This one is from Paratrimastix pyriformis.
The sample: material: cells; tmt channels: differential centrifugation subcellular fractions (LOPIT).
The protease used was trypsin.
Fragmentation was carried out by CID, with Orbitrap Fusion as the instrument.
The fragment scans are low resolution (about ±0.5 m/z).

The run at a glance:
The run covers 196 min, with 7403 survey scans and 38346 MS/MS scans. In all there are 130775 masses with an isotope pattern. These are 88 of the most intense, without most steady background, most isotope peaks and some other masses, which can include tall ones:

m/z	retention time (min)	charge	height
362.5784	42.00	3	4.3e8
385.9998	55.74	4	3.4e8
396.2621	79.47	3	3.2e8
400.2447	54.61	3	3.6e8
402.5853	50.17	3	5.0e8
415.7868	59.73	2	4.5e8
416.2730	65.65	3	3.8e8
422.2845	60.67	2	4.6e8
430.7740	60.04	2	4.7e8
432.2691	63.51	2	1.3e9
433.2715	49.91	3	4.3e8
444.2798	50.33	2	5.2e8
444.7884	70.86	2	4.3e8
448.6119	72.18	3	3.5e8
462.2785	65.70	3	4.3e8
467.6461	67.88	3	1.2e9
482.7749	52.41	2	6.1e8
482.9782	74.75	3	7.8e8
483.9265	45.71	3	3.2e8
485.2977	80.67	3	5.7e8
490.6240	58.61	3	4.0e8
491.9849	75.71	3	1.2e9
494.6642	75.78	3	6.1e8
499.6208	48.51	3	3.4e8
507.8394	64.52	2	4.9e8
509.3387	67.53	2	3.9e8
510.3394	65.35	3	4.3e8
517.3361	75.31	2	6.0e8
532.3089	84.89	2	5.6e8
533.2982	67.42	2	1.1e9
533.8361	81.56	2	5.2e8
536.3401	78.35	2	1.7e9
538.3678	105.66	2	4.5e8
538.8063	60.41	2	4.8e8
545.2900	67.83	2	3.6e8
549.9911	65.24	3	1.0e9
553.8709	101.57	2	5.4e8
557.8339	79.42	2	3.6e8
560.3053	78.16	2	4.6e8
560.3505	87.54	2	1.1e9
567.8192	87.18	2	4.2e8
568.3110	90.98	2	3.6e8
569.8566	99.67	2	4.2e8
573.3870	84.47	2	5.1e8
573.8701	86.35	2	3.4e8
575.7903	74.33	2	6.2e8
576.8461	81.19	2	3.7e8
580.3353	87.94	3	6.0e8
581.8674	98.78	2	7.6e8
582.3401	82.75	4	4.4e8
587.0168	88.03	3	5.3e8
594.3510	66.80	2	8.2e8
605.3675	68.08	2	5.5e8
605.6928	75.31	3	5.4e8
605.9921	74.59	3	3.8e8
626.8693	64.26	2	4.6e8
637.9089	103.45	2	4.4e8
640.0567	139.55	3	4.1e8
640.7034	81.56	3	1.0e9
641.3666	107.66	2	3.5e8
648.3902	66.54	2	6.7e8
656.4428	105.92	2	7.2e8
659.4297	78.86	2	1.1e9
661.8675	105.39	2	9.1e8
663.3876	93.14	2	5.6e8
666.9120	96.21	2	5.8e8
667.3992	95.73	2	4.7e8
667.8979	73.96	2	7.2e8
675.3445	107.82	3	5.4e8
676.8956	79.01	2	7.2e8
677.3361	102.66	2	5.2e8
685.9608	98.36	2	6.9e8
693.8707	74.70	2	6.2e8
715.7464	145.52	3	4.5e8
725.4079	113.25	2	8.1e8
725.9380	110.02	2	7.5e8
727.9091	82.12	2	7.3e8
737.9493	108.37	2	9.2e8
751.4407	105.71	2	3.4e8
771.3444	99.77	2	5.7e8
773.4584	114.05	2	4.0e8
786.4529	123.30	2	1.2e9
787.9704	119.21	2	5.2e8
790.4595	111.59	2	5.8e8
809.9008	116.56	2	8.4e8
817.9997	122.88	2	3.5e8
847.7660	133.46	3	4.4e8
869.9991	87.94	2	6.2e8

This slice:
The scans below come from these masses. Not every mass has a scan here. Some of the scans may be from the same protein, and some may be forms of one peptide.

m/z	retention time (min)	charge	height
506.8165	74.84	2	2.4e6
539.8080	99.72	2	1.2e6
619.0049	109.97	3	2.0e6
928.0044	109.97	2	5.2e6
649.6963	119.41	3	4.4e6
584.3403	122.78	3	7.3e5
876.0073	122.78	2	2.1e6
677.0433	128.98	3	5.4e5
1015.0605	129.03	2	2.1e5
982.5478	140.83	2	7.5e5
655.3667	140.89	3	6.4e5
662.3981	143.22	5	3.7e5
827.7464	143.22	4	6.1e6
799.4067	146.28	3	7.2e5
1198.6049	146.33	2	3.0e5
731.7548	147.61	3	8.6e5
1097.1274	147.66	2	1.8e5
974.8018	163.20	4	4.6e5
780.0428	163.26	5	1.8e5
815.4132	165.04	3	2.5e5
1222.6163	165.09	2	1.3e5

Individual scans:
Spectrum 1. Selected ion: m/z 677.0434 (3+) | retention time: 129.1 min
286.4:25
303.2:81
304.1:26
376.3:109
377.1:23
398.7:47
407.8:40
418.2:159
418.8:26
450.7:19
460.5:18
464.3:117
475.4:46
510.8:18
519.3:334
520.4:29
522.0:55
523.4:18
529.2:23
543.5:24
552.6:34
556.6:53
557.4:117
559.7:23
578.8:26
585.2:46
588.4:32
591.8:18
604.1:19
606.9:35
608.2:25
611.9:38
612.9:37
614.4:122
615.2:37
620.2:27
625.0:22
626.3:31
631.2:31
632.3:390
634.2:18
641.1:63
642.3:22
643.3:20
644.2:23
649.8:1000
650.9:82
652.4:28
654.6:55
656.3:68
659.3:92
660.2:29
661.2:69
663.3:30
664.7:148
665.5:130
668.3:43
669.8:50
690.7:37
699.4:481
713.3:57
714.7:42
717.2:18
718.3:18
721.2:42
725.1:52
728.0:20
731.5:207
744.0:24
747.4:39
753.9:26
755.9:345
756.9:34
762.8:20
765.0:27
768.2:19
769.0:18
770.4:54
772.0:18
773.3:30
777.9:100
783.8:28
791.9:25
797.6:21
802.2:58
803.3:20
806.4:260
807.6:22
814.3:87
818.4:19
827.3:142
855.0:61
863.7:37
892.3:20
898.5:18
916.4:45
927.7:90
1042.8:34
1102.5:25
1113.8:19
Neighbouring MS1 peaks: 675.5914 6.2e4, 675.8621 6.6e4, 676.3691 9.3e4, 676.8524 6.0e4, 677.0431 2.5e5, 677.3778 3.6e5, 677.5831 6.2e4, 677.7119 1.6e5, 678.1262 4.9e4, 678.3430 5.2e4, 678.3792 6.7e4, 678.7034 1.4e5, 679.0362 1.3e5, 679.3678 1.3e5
Candidate sequences:
#1 (+229.16)-ELIASAIDANAVLTDQR - near certain
Identified fragments:
303.2  y2
418.2  y3
464.3  b7(2+)
519.3  y4
520.4  y4+i
557.4  b9(2+) or a3
614.4  b10(2+) or y5-H2O
632.3  y5
649.8  b11(2+)
656.3  b4
699.4  b12(2+)
731.5  y6
755.9  b13(2+)
806.4  b14(2+)
814.3  b6
827.3  y16-H2O(2+)
916.4  y8
927.7  b7
1102.5  y10

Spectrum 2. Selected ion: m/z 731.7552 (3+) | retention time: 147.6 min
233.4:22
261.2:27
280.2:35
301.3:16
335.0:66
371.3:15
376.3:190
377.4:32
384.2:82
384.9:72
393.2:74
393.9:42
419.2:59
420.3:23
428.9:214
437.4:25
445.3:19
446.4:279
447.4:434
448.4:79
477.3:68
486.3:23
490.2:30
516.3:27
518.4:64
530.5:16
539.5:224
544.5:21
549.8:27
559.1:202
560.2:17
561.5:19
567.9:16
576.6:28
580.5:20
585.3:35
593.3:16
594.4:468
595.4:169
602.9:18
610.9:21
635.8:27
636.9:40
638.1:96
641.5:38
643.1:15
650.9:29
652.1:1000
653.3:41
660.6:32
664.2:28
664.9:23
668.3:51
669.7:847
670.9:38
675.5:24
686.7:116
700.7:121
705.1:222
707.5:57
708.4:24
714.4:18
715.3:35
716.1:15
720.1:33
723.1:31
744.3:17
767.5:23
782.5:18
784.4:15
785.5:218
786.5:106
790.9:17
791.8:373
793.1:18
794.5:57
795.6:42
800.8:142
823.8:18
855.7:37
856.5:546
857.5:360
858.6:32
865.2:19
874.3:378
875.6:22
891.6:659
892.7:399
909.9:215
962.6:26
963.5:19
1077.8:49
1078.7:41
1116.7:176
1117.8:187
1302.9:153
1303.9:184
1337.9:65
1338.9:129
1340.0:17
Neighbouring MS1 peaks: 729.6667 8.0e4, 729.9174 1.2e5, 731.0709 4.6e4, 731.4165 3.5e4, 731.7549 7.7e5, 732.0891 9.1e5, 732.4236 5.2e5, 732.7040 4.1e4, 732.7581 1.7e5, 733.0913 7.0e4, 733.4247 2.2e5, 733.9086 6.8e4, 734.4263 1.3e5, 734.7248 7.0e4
Candidate sequences:
#1 (+229.16)-AANVTVAPYWPSLFAK(+229.16) - near certain
Identified fragments:
301.3  b1
376.3  y1
377.4  y1+i
428.9  b7(2+)
446.4  y6(2+)
447.4  y2
448.4  y2+i
477.3  b8(2+)
486.3  b3
539.5  y7(2+)
549.8  b9-H2O(2+)
559.1  b9(2+)
585.3  b4
594.4  y3
595.4  y3+i
652.1  b10(2+)
669.7  y9(2+)
700.7  b11(2+)
705.1  y10(2+)
707.5  y4
708.4  y4+i
767.5  b6-H2O
785.5  b6
786.5  b6+i
791.8  b13-H2O(2+)
794.5  y5
800.8  b13(2+)
856.5  b7
857.5  b7+i
874.3  b14(2+)
891.6  y6
892.7  y6+i
909.9  b15(2+)
1077.8  y7
1078.7  y7+i
1116.7  b9
1302.9  b10
1337.9  y9

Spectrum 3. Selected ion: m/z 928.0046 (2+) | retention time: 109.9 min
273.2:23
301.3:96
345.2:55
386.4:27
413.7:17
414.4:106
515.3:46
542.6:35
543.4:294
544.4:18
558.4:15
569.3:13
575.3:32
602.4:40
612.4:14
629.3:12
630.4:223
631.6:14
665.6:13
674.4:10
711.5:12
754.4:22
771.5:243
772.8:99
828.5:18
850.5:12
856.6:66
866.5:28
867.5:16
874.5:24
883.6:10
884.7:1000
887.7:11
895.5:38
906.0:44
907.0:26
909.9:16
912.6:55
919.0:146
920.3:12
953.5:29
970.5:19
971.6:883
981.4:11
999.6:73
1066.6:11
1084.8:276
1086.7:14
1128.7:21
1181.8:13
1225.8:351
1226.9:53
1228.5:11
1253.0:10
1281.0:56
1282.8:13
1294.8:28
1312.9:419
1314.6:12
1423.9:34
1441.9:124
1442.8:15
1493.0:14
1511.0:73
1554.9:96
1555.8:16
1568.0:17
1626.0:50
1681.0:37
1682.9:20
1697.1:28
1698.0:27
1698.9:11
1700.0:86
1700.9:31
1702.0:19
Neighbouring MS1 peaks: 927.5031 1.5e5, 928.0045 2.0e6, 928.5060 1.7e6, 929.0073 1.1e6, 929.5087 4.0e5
Candidate sequences:
#1 (+229.16)-ALESPEDIPVTEGLR - near certain
Identified fragments:
273.2  a1
301.3  b1
345.2  y3
414.4  b2
515.3  a3
543.4  b3
544.4  b3+i
575.3  y5
602.4  a4
630.4  b4
631.6  b4+i
754.4  y7-NH3
771.5  y7
856.6  b6
884.7  y8
919.0  precursor-H2O(2+)
953.5  b7-H2O
971.6  b7
999.6  y9
1084.8  b8
1128.7  y10
1225.8  y11
1226.9  y11+i
1281.0  b10
1294.8  y12-H2O
1312.9  y12
1423.9  y13-H2O
1441.9  y13
1442.8  y13+i
1511.0  b12
1554.9  y14
1555.8  y14+i
1681.0  b14

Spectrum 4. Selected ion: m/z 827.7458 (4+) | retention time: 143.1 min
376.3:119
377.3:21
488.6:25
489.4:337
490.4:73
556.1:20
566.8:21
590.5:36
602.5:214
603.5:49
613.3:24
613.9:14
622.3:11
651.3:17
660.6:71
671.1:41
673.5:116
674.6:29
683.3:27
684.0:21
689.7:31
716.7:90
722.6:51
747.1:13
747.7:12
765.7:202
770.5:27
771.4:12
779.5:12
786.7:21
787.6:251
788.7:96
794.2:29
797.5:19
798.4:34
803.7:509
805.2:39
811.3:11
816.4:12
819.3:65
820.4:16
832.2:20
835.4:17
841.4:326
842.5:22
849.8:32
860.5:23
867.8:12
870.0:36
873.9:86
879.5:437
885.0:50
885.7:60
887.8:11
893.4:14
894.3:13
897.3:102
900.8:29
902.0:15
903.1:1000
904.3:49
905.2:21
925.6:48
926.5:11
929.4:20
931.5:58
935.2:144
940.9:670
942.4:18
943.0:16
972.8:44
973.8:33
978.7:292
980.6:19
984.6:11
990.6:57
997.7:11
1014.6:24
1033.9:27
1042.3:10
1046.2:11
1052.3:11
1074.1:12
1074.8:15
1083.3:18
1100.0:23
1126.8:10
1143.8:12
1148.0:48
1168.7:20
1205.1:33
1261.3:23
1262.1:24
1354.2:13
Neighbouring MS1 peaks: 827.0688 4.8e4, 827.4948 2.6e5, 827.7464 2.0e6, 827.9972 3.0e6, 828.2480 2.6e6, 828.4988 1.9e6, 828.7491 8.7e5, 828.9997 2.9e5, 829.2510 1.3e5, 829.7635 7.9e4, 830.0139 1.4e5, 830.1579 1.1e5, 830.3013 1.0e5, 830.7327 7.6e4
Candidate sequences:
#1 (+229.16)-VYAALILHDDK(+229.16)APISVENINAILK(+229.16) - near certain
Identified fragments:
376.3  y1
377.3  y1+i
489.4  y2
490.4  y2+i
602.5  y3
603.5  y3+i
673.5  y4
674.6  y4+i
765.7  b17(3+)
787.6  y5
788.7  y5+i
803.7  b18(3+)
841.4  b19(3+)
860.5  b6
879.5  b20(3+)
885.0  b12(2+)
903.1  b21(3+)
940.9  b22(3+)
978.7  b23(3+)
1014.6  y7
1261.3  b19(2+)

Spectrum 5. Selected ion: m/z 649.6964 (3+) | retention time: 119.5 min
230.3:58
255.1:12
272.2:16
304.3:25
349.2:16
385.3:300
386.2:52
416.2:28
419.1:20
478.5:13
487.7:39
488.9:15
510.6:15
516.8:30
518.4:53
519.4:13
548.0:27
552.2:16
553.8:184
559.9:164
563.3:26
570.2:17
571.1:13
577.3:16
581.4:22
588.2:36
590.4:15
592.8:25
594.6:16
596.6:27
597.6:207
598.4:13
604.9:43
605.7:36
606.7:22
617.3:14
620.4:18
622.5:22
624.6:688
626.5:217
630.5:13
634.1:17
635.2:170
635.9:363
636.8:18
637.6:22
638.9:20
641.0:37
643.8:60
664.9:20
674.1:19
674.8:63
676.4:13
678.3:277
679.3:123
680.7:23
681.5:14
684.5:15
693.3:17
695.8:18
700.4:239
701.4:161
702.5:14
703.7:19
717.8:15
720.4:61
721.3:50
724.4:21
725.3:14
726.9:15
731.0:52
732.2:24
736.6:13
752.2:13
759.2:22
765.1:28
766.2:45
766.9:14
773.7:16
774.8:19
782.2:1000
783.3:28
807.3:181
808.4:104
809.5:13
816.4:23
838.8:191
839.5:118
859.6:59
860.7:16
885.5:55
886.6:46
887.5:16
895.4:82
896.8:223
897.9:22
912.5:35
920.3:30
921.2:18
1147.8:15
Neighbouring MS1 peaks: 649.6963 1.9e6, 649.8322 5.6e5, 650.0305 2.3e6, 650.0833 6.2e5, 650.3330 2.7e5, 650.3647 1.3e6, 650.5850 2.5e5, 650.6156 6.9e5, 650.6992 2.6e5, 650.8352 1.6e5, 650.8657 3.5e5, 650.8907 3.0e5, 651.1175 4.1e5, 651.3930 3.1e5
Candidate sequences:
#1 (+229.16)-WFDK(+229.16)PDLSDLPR - very likely
Identified fragments:
385.3  y3
386.2  y3+i
416.2  b1
518.4  b4(2+)
563.3  b2
624.6  b6(2+)
626.5  y9-H2O(2+)
635.9  y9(2+)
678.3  b3
679.3  b3+i
700.4  y6
724.4  b8(2+)
782.2  b9(2+)
838.8  b10(2+)
895.4  y8-NH3
912.5  y8

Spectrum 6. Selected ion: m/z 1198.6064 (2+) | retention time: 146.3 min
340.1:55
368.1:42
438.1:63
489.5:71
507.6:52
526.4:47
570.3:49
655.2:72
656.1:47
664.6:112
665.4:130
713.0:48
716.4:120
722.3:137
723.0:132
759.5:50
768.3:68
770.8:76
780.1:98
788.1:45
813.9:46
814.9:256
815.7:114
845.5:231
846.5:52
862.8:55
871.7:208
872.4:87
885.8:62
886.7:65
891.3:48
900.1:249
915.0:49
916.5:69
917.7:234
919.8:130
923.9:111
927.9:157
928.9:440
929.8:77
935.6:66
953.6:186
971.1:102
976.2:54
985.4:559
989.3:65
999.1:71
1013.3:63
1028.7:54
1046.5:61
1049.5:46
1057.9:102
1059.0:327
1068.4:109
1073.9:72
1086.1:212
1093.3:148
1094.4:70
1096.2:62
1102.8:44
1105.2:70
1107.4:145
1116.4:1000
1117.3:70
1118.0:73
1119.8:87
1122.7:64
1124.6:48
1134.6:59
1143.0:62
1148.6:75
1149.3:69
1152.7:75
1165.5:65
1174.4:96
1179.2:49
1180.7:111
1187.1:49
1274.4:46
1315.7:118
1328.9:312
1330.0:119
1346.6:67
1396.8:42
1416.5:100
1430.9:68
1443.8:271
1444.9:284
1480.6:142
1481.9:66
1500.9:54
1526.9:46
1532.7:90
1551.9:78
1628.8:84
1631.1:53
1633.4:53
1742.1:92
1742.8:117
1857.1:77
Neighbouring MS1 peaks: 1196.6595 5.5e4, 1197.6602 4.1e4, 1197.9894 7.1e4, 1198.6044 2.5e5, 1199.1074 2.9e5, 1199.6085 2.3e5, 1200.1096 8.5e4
Candidate sequences:
#1 (+229.16)-K(+229.16)EEAPAEDDGGALGGLFDF - near certain
Identified fragments:
655.2  y6
716.4  b2
768.3  y7
814.9  b12(2+)
845.5  b3
846.5  b3+i
871.7  b13(2+)
900.1  b14(2+)
916.5  b4
928.9  b15(2+)
935.6  y10-H2O
953.6  y10
985.4  b16(2+)
1059.0  b17(2+)
1068.4  y11
1116.4  b18(2+)
1165.5  y12-H2O
1328.9  b8
1330.0  b8+i
1443.8  b9
1444.9  b9+i
1480.6  y15
1500.9  b10
1628.8  b12
1742.1  b13

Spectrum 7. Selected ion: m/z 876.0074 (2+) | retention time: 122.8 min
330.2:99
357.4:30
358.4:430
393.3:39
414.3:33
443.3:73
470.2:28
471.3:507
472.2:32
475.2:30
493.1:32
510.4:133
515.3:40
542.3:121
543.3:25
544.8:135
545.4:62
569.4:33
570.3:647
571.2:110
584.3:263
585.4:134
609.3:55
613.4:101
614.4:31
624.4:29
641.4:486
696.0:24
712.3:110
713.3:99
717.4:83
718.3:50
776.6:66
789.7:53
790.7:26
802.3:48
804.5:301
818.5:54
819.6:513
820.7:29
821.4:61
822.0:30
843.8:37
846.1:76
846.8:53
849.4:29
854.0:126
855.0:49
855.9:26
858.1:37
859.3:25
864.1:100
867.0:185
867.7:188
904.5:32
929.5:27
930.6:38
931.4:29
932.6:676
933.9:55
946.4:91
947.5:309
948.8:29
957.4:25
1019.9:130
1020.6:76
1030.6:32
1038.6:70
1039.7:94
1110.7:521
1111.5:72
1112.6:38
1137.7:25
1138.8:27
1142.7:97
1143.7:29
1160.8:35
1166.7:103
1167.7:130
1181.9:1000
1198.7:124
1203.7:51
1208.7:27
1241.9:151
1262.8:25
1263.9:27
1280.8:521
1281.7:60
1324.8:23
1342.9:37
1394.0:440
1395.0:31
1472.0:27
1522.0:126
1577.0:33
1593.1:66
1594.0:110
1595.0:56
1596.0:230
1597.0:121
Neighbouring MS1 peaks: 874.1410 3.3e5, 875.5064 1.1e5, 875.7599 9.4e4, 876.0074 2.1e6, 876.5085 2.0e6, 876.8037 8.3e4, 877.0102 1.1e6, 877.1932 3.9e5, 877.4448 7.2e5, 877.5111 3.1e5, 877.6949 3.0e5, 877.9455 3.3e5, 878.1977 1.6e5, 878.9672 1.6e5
Candidate sequences:
#1 (+229.16)-QLVAYQPLVTFSR - near certain
Identified fragments:
330.2  a1
358.4  b1
443.3  a2
471.3  b2
472.2  b2+i
510.4  y4
542.3  a3
570.3  b3
571.2  b3+i
609.3  y5
613.4  a4
624.4  b4-NH3
641.4  b4
776.6  a5
804.5  b5
819.6  y7
820.7  y7+i
867.0  precursor-H2O(2+)
930.6  y8-NH3
931.4  y8-NH3+i
932.6  b6
947.5  y8
1110.7  y9
1111.5  y9+i
1142.7  b8
1143.7  b8+i
1181.9  y10
1241.9  b9
1262.8  y11-H2O
1280.8  y11
1281.7  y11+i
1324.8  b10-H2O
1342.9  b10
1394.0  y12
1395.0  y12+i
1472.0  b11-H2O
1577.0  b12

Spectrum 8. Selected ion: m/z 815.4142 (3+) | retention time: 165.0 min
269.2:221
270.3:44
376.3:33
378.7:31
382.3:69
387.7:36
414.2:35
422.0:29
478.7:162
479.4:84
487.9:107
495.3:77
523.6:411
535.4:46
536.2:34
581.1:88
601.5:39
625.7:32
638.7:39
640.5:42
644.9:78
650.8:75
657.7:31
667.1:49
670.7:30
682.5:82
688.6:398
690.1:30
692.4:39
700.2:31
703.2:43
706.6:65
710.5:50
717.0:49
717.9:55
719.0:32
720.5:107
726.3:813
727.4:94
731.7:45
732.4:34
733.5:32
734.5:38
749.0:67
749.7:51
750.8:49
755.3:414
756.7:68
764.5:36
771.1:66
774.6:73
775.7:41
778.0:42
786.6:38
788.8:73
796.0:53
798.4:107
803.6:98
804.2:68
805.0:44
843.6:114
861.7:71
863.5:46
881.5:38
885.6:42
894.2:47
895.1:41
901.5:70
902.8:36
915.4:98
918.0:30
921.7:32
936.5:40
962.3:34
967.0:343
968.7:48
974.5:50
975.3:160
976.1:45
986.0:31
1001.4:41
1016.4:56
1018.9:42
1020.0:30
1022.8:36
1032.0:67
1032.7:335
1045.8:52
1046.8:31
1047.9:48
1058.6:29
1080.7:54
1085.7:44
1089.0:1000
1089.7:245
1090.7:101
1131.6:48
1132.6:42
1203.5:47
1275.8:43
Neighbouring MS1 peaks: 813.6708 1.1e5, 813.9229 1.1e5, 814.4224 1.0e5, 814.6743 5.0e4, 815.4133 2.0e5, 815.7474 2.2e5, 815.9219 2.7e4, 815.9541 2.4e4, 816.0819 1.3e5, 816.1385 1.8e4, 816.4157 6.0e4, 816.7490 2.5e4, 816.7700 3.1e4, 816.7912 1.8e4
Candidate sequences:
#1 (+229.16)-AISAMASLADDPAQNTYLISY - very likely
Identified fragments:
269.2  y2
382.3  y3
414.2  b2
487.9  b8(2+)
495.3  y4
523.6  b9(2+)
581.1  b10(2+)
843.6  b15(2+) or b7-H2O
974.5  b8
975.3  b17(2+)
1089.0  b19(2+)
1275.8  b11

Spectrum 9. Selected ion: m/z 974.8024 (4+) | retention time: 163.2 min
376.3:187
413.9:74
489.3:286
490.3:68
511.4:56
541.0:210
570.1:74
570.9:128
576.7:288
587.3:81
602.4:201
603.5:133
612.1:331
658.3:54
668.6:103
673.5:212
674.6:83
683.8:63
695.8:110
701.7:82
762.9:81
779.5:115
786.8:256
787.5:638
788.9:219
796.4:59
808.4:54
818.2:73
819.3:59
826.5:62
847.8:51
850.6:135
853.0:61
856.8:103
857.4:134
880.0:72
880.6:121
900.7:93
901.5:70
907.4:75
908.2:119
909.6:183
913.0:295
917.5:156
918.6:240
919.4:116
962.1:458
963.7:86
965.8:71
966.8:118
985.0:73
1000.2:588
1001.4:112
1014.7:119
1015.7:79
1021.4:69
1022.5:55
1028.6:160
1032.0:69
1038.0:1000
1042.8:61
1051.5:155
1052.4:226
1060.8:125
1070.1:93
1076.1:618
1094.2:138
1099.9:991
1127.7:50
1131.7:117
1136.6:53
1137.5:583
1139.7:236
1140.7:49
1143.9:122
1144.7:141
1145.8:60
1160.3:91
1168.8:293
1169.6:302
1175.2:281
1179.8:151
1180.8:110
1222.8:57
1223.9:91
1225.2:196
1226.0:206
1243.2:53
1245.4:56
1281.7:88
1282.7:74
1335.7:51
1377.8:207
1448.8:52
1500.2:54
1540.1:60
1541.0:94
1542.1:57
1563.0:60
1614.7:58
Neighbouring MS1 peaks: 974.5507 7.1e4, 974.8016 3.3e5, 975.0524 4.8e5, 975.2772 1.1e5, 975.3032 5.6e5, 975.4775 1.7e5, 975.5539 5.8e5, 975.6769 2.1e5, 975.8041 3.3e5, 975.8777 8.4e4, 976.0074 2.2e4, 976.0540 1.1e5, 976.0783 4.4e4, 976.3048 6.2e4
Compared with scan 4, this peptide measures about 588.23 Da heavier. Shared peaks include that scan's y1, y2, y3, y4, y5 and y7. Moved by the same mass: scan 4's b6 to 1448.8 (b11 here).
Candidate sequences:
#1 (+229.16)-DELAC(+57.02)VYAALILHDDK(+229.16)APISVENINAILK(+229.16) - near certain
Identified fragments:
376.3  y1
489.3  y2
490.3  y2+i
587.3  b3
602.4  y3
612.1  b9(2+)
658.3  b4
673.5  y4
674.6  y4+i
762.9  b16(3+)
786.8  b17(3+)
787.5  y5
818.2  b5
856.8  b19(3+)
900.7  y6
907.4  b14(2+)
917.5  b6
1014.7  y7
1015.7  y7+i
1099.9  y16(2+)
1143.9  b16(2+) or y8
1225.2  y18(2+)
1281.7  y19(2+)
1335.7  b10
1448.8  b11

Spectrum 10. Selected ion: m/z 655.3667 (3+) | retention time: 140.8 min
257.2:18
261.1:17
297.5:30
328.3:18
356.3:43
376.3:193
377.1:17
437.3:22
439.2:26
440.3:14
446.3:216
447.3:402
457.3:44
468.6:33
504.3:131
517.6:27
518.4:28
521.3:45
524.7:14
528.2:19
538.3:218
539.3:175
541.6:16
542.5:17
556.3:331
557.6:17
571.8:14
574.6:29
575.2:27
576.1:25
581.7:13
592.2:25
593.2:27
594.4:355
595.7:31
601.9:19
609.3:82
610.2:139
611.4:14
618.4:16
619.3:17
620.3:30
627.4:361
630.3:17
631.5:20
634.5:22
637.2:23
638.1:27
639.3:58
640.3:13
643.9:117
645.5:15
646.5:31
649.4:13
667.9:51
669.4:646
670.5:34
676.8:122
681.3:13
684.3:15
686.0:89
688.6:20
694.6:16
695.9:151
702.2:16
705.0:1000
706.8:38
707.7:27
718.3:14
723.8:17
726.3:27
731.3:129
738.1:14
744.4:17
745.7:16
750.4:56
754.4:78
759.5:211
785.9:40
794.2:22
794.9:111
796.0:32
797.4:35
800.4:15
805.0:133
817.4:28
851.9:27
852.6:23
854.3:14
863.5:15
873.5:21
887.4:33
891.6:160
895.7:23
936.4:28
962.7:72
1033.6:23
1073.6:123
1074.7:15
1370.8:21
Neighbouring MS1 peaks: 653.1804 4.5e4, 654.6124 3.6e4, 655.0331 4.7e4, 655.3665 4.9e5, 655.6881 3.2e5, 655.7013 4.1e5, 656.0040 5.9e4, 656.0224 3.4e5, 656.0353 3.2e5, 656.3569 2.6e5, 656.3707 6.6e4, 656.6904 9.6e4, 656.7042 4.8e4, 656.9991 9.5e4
Against scan 2, this peptide measures about 229.17 Da lighter. The peaks in common include that scan's y1, y2, y3, y6, y6(2+), y9(2+) and y10(2+). Moved by the same mass: that scan's b4 to 356.3, b6 to 556.3, b7 to 627.4, b9 to 887.4, b10 to 1073.6.
Candidate sequences:
#1 AANVTVAPYWPSLFAK(+229.16) - near certain
Identified fragments:
356.3  b4
376.3  y1
439.2  b5-H2O
446.3  y6(2+)
447.3  y2
457.3  b5
538.3  b6-H2O
556.3  b6
594.4  y3
627.4  b7
669.4  y9(2+)
676.8  b13-H2O(2+)
686.0  b13(2+)
695.9  y10-H2O(2+)
705.0  y10(2+)
750.4  b14-H2O(2+)
754.4  y11(2+)
759.5  b14(2+)
785.9  b15-H2O(2+)
794.9  b15(2+)
805.0  y12(2+)
887.4  b9
891.6  y6
1073.6  b10
1074.7  b10+i
1370.8  b13

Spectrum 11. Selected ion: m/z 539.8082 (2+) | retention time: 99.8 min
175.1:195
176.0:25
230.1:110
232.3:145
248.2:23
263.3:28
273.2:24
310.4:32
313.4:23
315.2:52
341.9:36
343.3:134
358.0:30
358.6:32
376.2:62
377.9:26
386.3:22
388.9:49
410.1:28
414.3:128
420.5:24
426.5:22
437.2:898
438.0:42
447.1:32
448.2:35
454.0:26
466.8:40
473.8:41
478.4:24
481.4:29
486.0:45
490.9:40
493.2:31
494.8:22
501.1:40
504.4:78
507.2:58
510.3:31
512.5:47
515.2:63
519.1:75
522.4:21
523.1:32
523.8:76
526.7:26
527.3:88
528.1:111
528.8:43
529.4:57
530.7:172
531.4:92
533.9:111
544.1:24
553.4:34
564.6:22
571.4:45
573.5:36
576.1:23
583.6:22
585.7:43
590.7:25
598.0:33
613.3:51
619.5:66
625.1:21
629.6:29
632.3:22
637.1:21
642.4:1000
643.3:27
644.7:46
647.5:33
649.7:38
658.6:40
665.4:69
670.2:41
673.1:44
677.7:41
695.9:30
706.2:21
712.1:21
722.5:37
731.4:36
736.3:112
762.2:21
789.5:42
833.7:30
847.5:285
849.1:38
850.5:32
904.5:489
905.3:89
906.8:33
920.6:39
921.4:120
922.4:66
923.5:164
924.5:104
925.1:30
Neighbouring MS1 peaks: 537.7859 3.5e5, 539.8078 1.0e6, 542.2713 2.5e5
Candidate sequences:
#1 (+229.16)-LAIDFDR - near certain
Identified fragments:
175.1  y1
343.3  b1
386.3  a2
414.3  b2
437.2  y3
438.0  y3+i
527.3  b3
530.7  precursor-H2O(2+)
642.4  b4
643.3  b4+i
665.4  y5
736.3  y6
789.5  b5
904.5  b6
905.3  b6+i

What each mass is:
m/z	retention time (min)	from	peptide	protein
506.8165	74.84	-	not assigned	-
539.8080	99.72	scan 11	(+229.16)-LAIDFDR	E3 ubiquitin-protein ligase (A0ABQ8UN07)
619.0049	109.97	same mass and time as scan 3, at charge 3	(+229.16)-ALESPEDIPVTEGLR	E3 ubiquitin-protein ligase (A0ABQ8UN07)
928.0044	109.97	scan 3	(+229.16)-ALESPEDIPVTEGLR	E3 ubiquitin-protein ligase (A0ABQ8UN07)
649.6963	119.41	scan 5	(+229.16)-WFDK(+229.16)PDLSDLPR	E3 ubiquitin-protein ligase (A0ABQ8UN07)
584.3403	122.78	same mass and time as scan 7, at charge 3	(+229.16)-QLVAYQPLVTFSR	E3 ubiquitin-protein ligase (A0ABQ8UN07)
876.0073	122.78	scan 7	(+229.16)-QLVAYQPLVTFSR	E3 ubiquitin-protein ligase (A0ABQ8UN07)
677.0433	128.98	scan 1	(+229.16)-ELIASAIDANAVLTDQR	E3 ubiquitin-protein ligase (A0ABQ8UN07)
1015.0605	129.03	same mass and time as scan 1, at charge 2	(+229.16)-ELIASAIDANAVLTDQR	E3 ubiquitin-protein ligase (A0ABQ8UN07)
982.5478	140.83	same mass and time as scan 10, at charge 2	AANVTVAPYWPSLFAK(+229.16)	60S acidic ribosomal protein P1 (A0ABQ8U5K9)
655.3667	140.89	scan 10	AANVTVAPYWPSLFAK(+229.16)	60S acidic ribosomal protein P1 (A0ABQ8U5K9)
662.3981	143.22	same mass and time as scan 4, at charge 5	(+229.16)-VYAALILHDDK(+229.16)APISVENINAILK(+229.16)	60S acidic ribosomal protein P1 (A0ABQ8U5K9)
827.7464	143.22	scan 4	(+229.16)-VYAALILHDDK(+229.16)APISVENINAILK(+229.16)	60S acidic ribosomal protein P1 (A0ABQ8U5K9)
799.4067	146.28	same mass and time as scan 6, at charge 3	(+229.16)-K(+229.16)EEAPAEDDGGALGGLFDF	60S acidic ribosomal protein P1 (A0ABQ8U5K9)
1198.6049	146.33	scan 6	(+229.16)-K(+229.16)EEAPAEDDGGALGGLFDF	60S acidic ribosomal protein P1 (A0ABQ8U5K9)
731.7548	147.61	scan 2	(+229.16)-AANVTVAPYWPSLFAK(+229.16)	60S acidic ribosomal protein P1 (A0ABQ8U5K9)
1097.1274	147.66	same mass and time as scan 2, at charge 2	(+229.16)-AANVTVAPYWPSLFAK(+229.16)	60S acidic ribosomal protein P1 (A0ABQ8U5K9)
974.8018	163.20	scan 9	(+229.16)-DELAC(+57.02)VYAALILHDDK(+229.16)APISVENINAILK(+229.16)	60S acidic ribosomal protein P1 (A0ABQ8U5K9)
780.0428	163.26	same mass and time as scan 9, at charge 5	(+229.16)-DELAC(+57.02)VYAALILHDDK(+229.16)APISVENINAILK(+229.16)	60S acidic ribosomal protein P1 (A0ABQ8U5K9)
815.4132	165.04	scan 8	(+229.16)-AISAMASLADDPAQNTYLISY	E3 ubiquitin-protein ligase (A0ABQ8UN07)
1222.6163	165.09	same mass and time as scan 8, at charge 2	(+229.16)-AISAMASLADDPAQNTYLISY	E3 ubiquitin-protein ligase (A0ABQ8UN07)

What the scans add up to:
- Scans 1, 3, 5, 7, 8 and 11: 6 peptides of E3 ubiquitin-protein ligase (PAPYR_3188, A0ABQ8UN07). These scans cover residues 370-390, 610-626, 847-859, 898-912, 1005-1011 and 1100-1111 of its 4819 residues.
- Scans 2, 4, 6, 9 and 10: 4 peptides of 60S acidic ribosomal protein P1 (PAPYR_11748, A0ABQ8U5K9). These scans cover residues 5-49 and 96-114 of its 114 residues.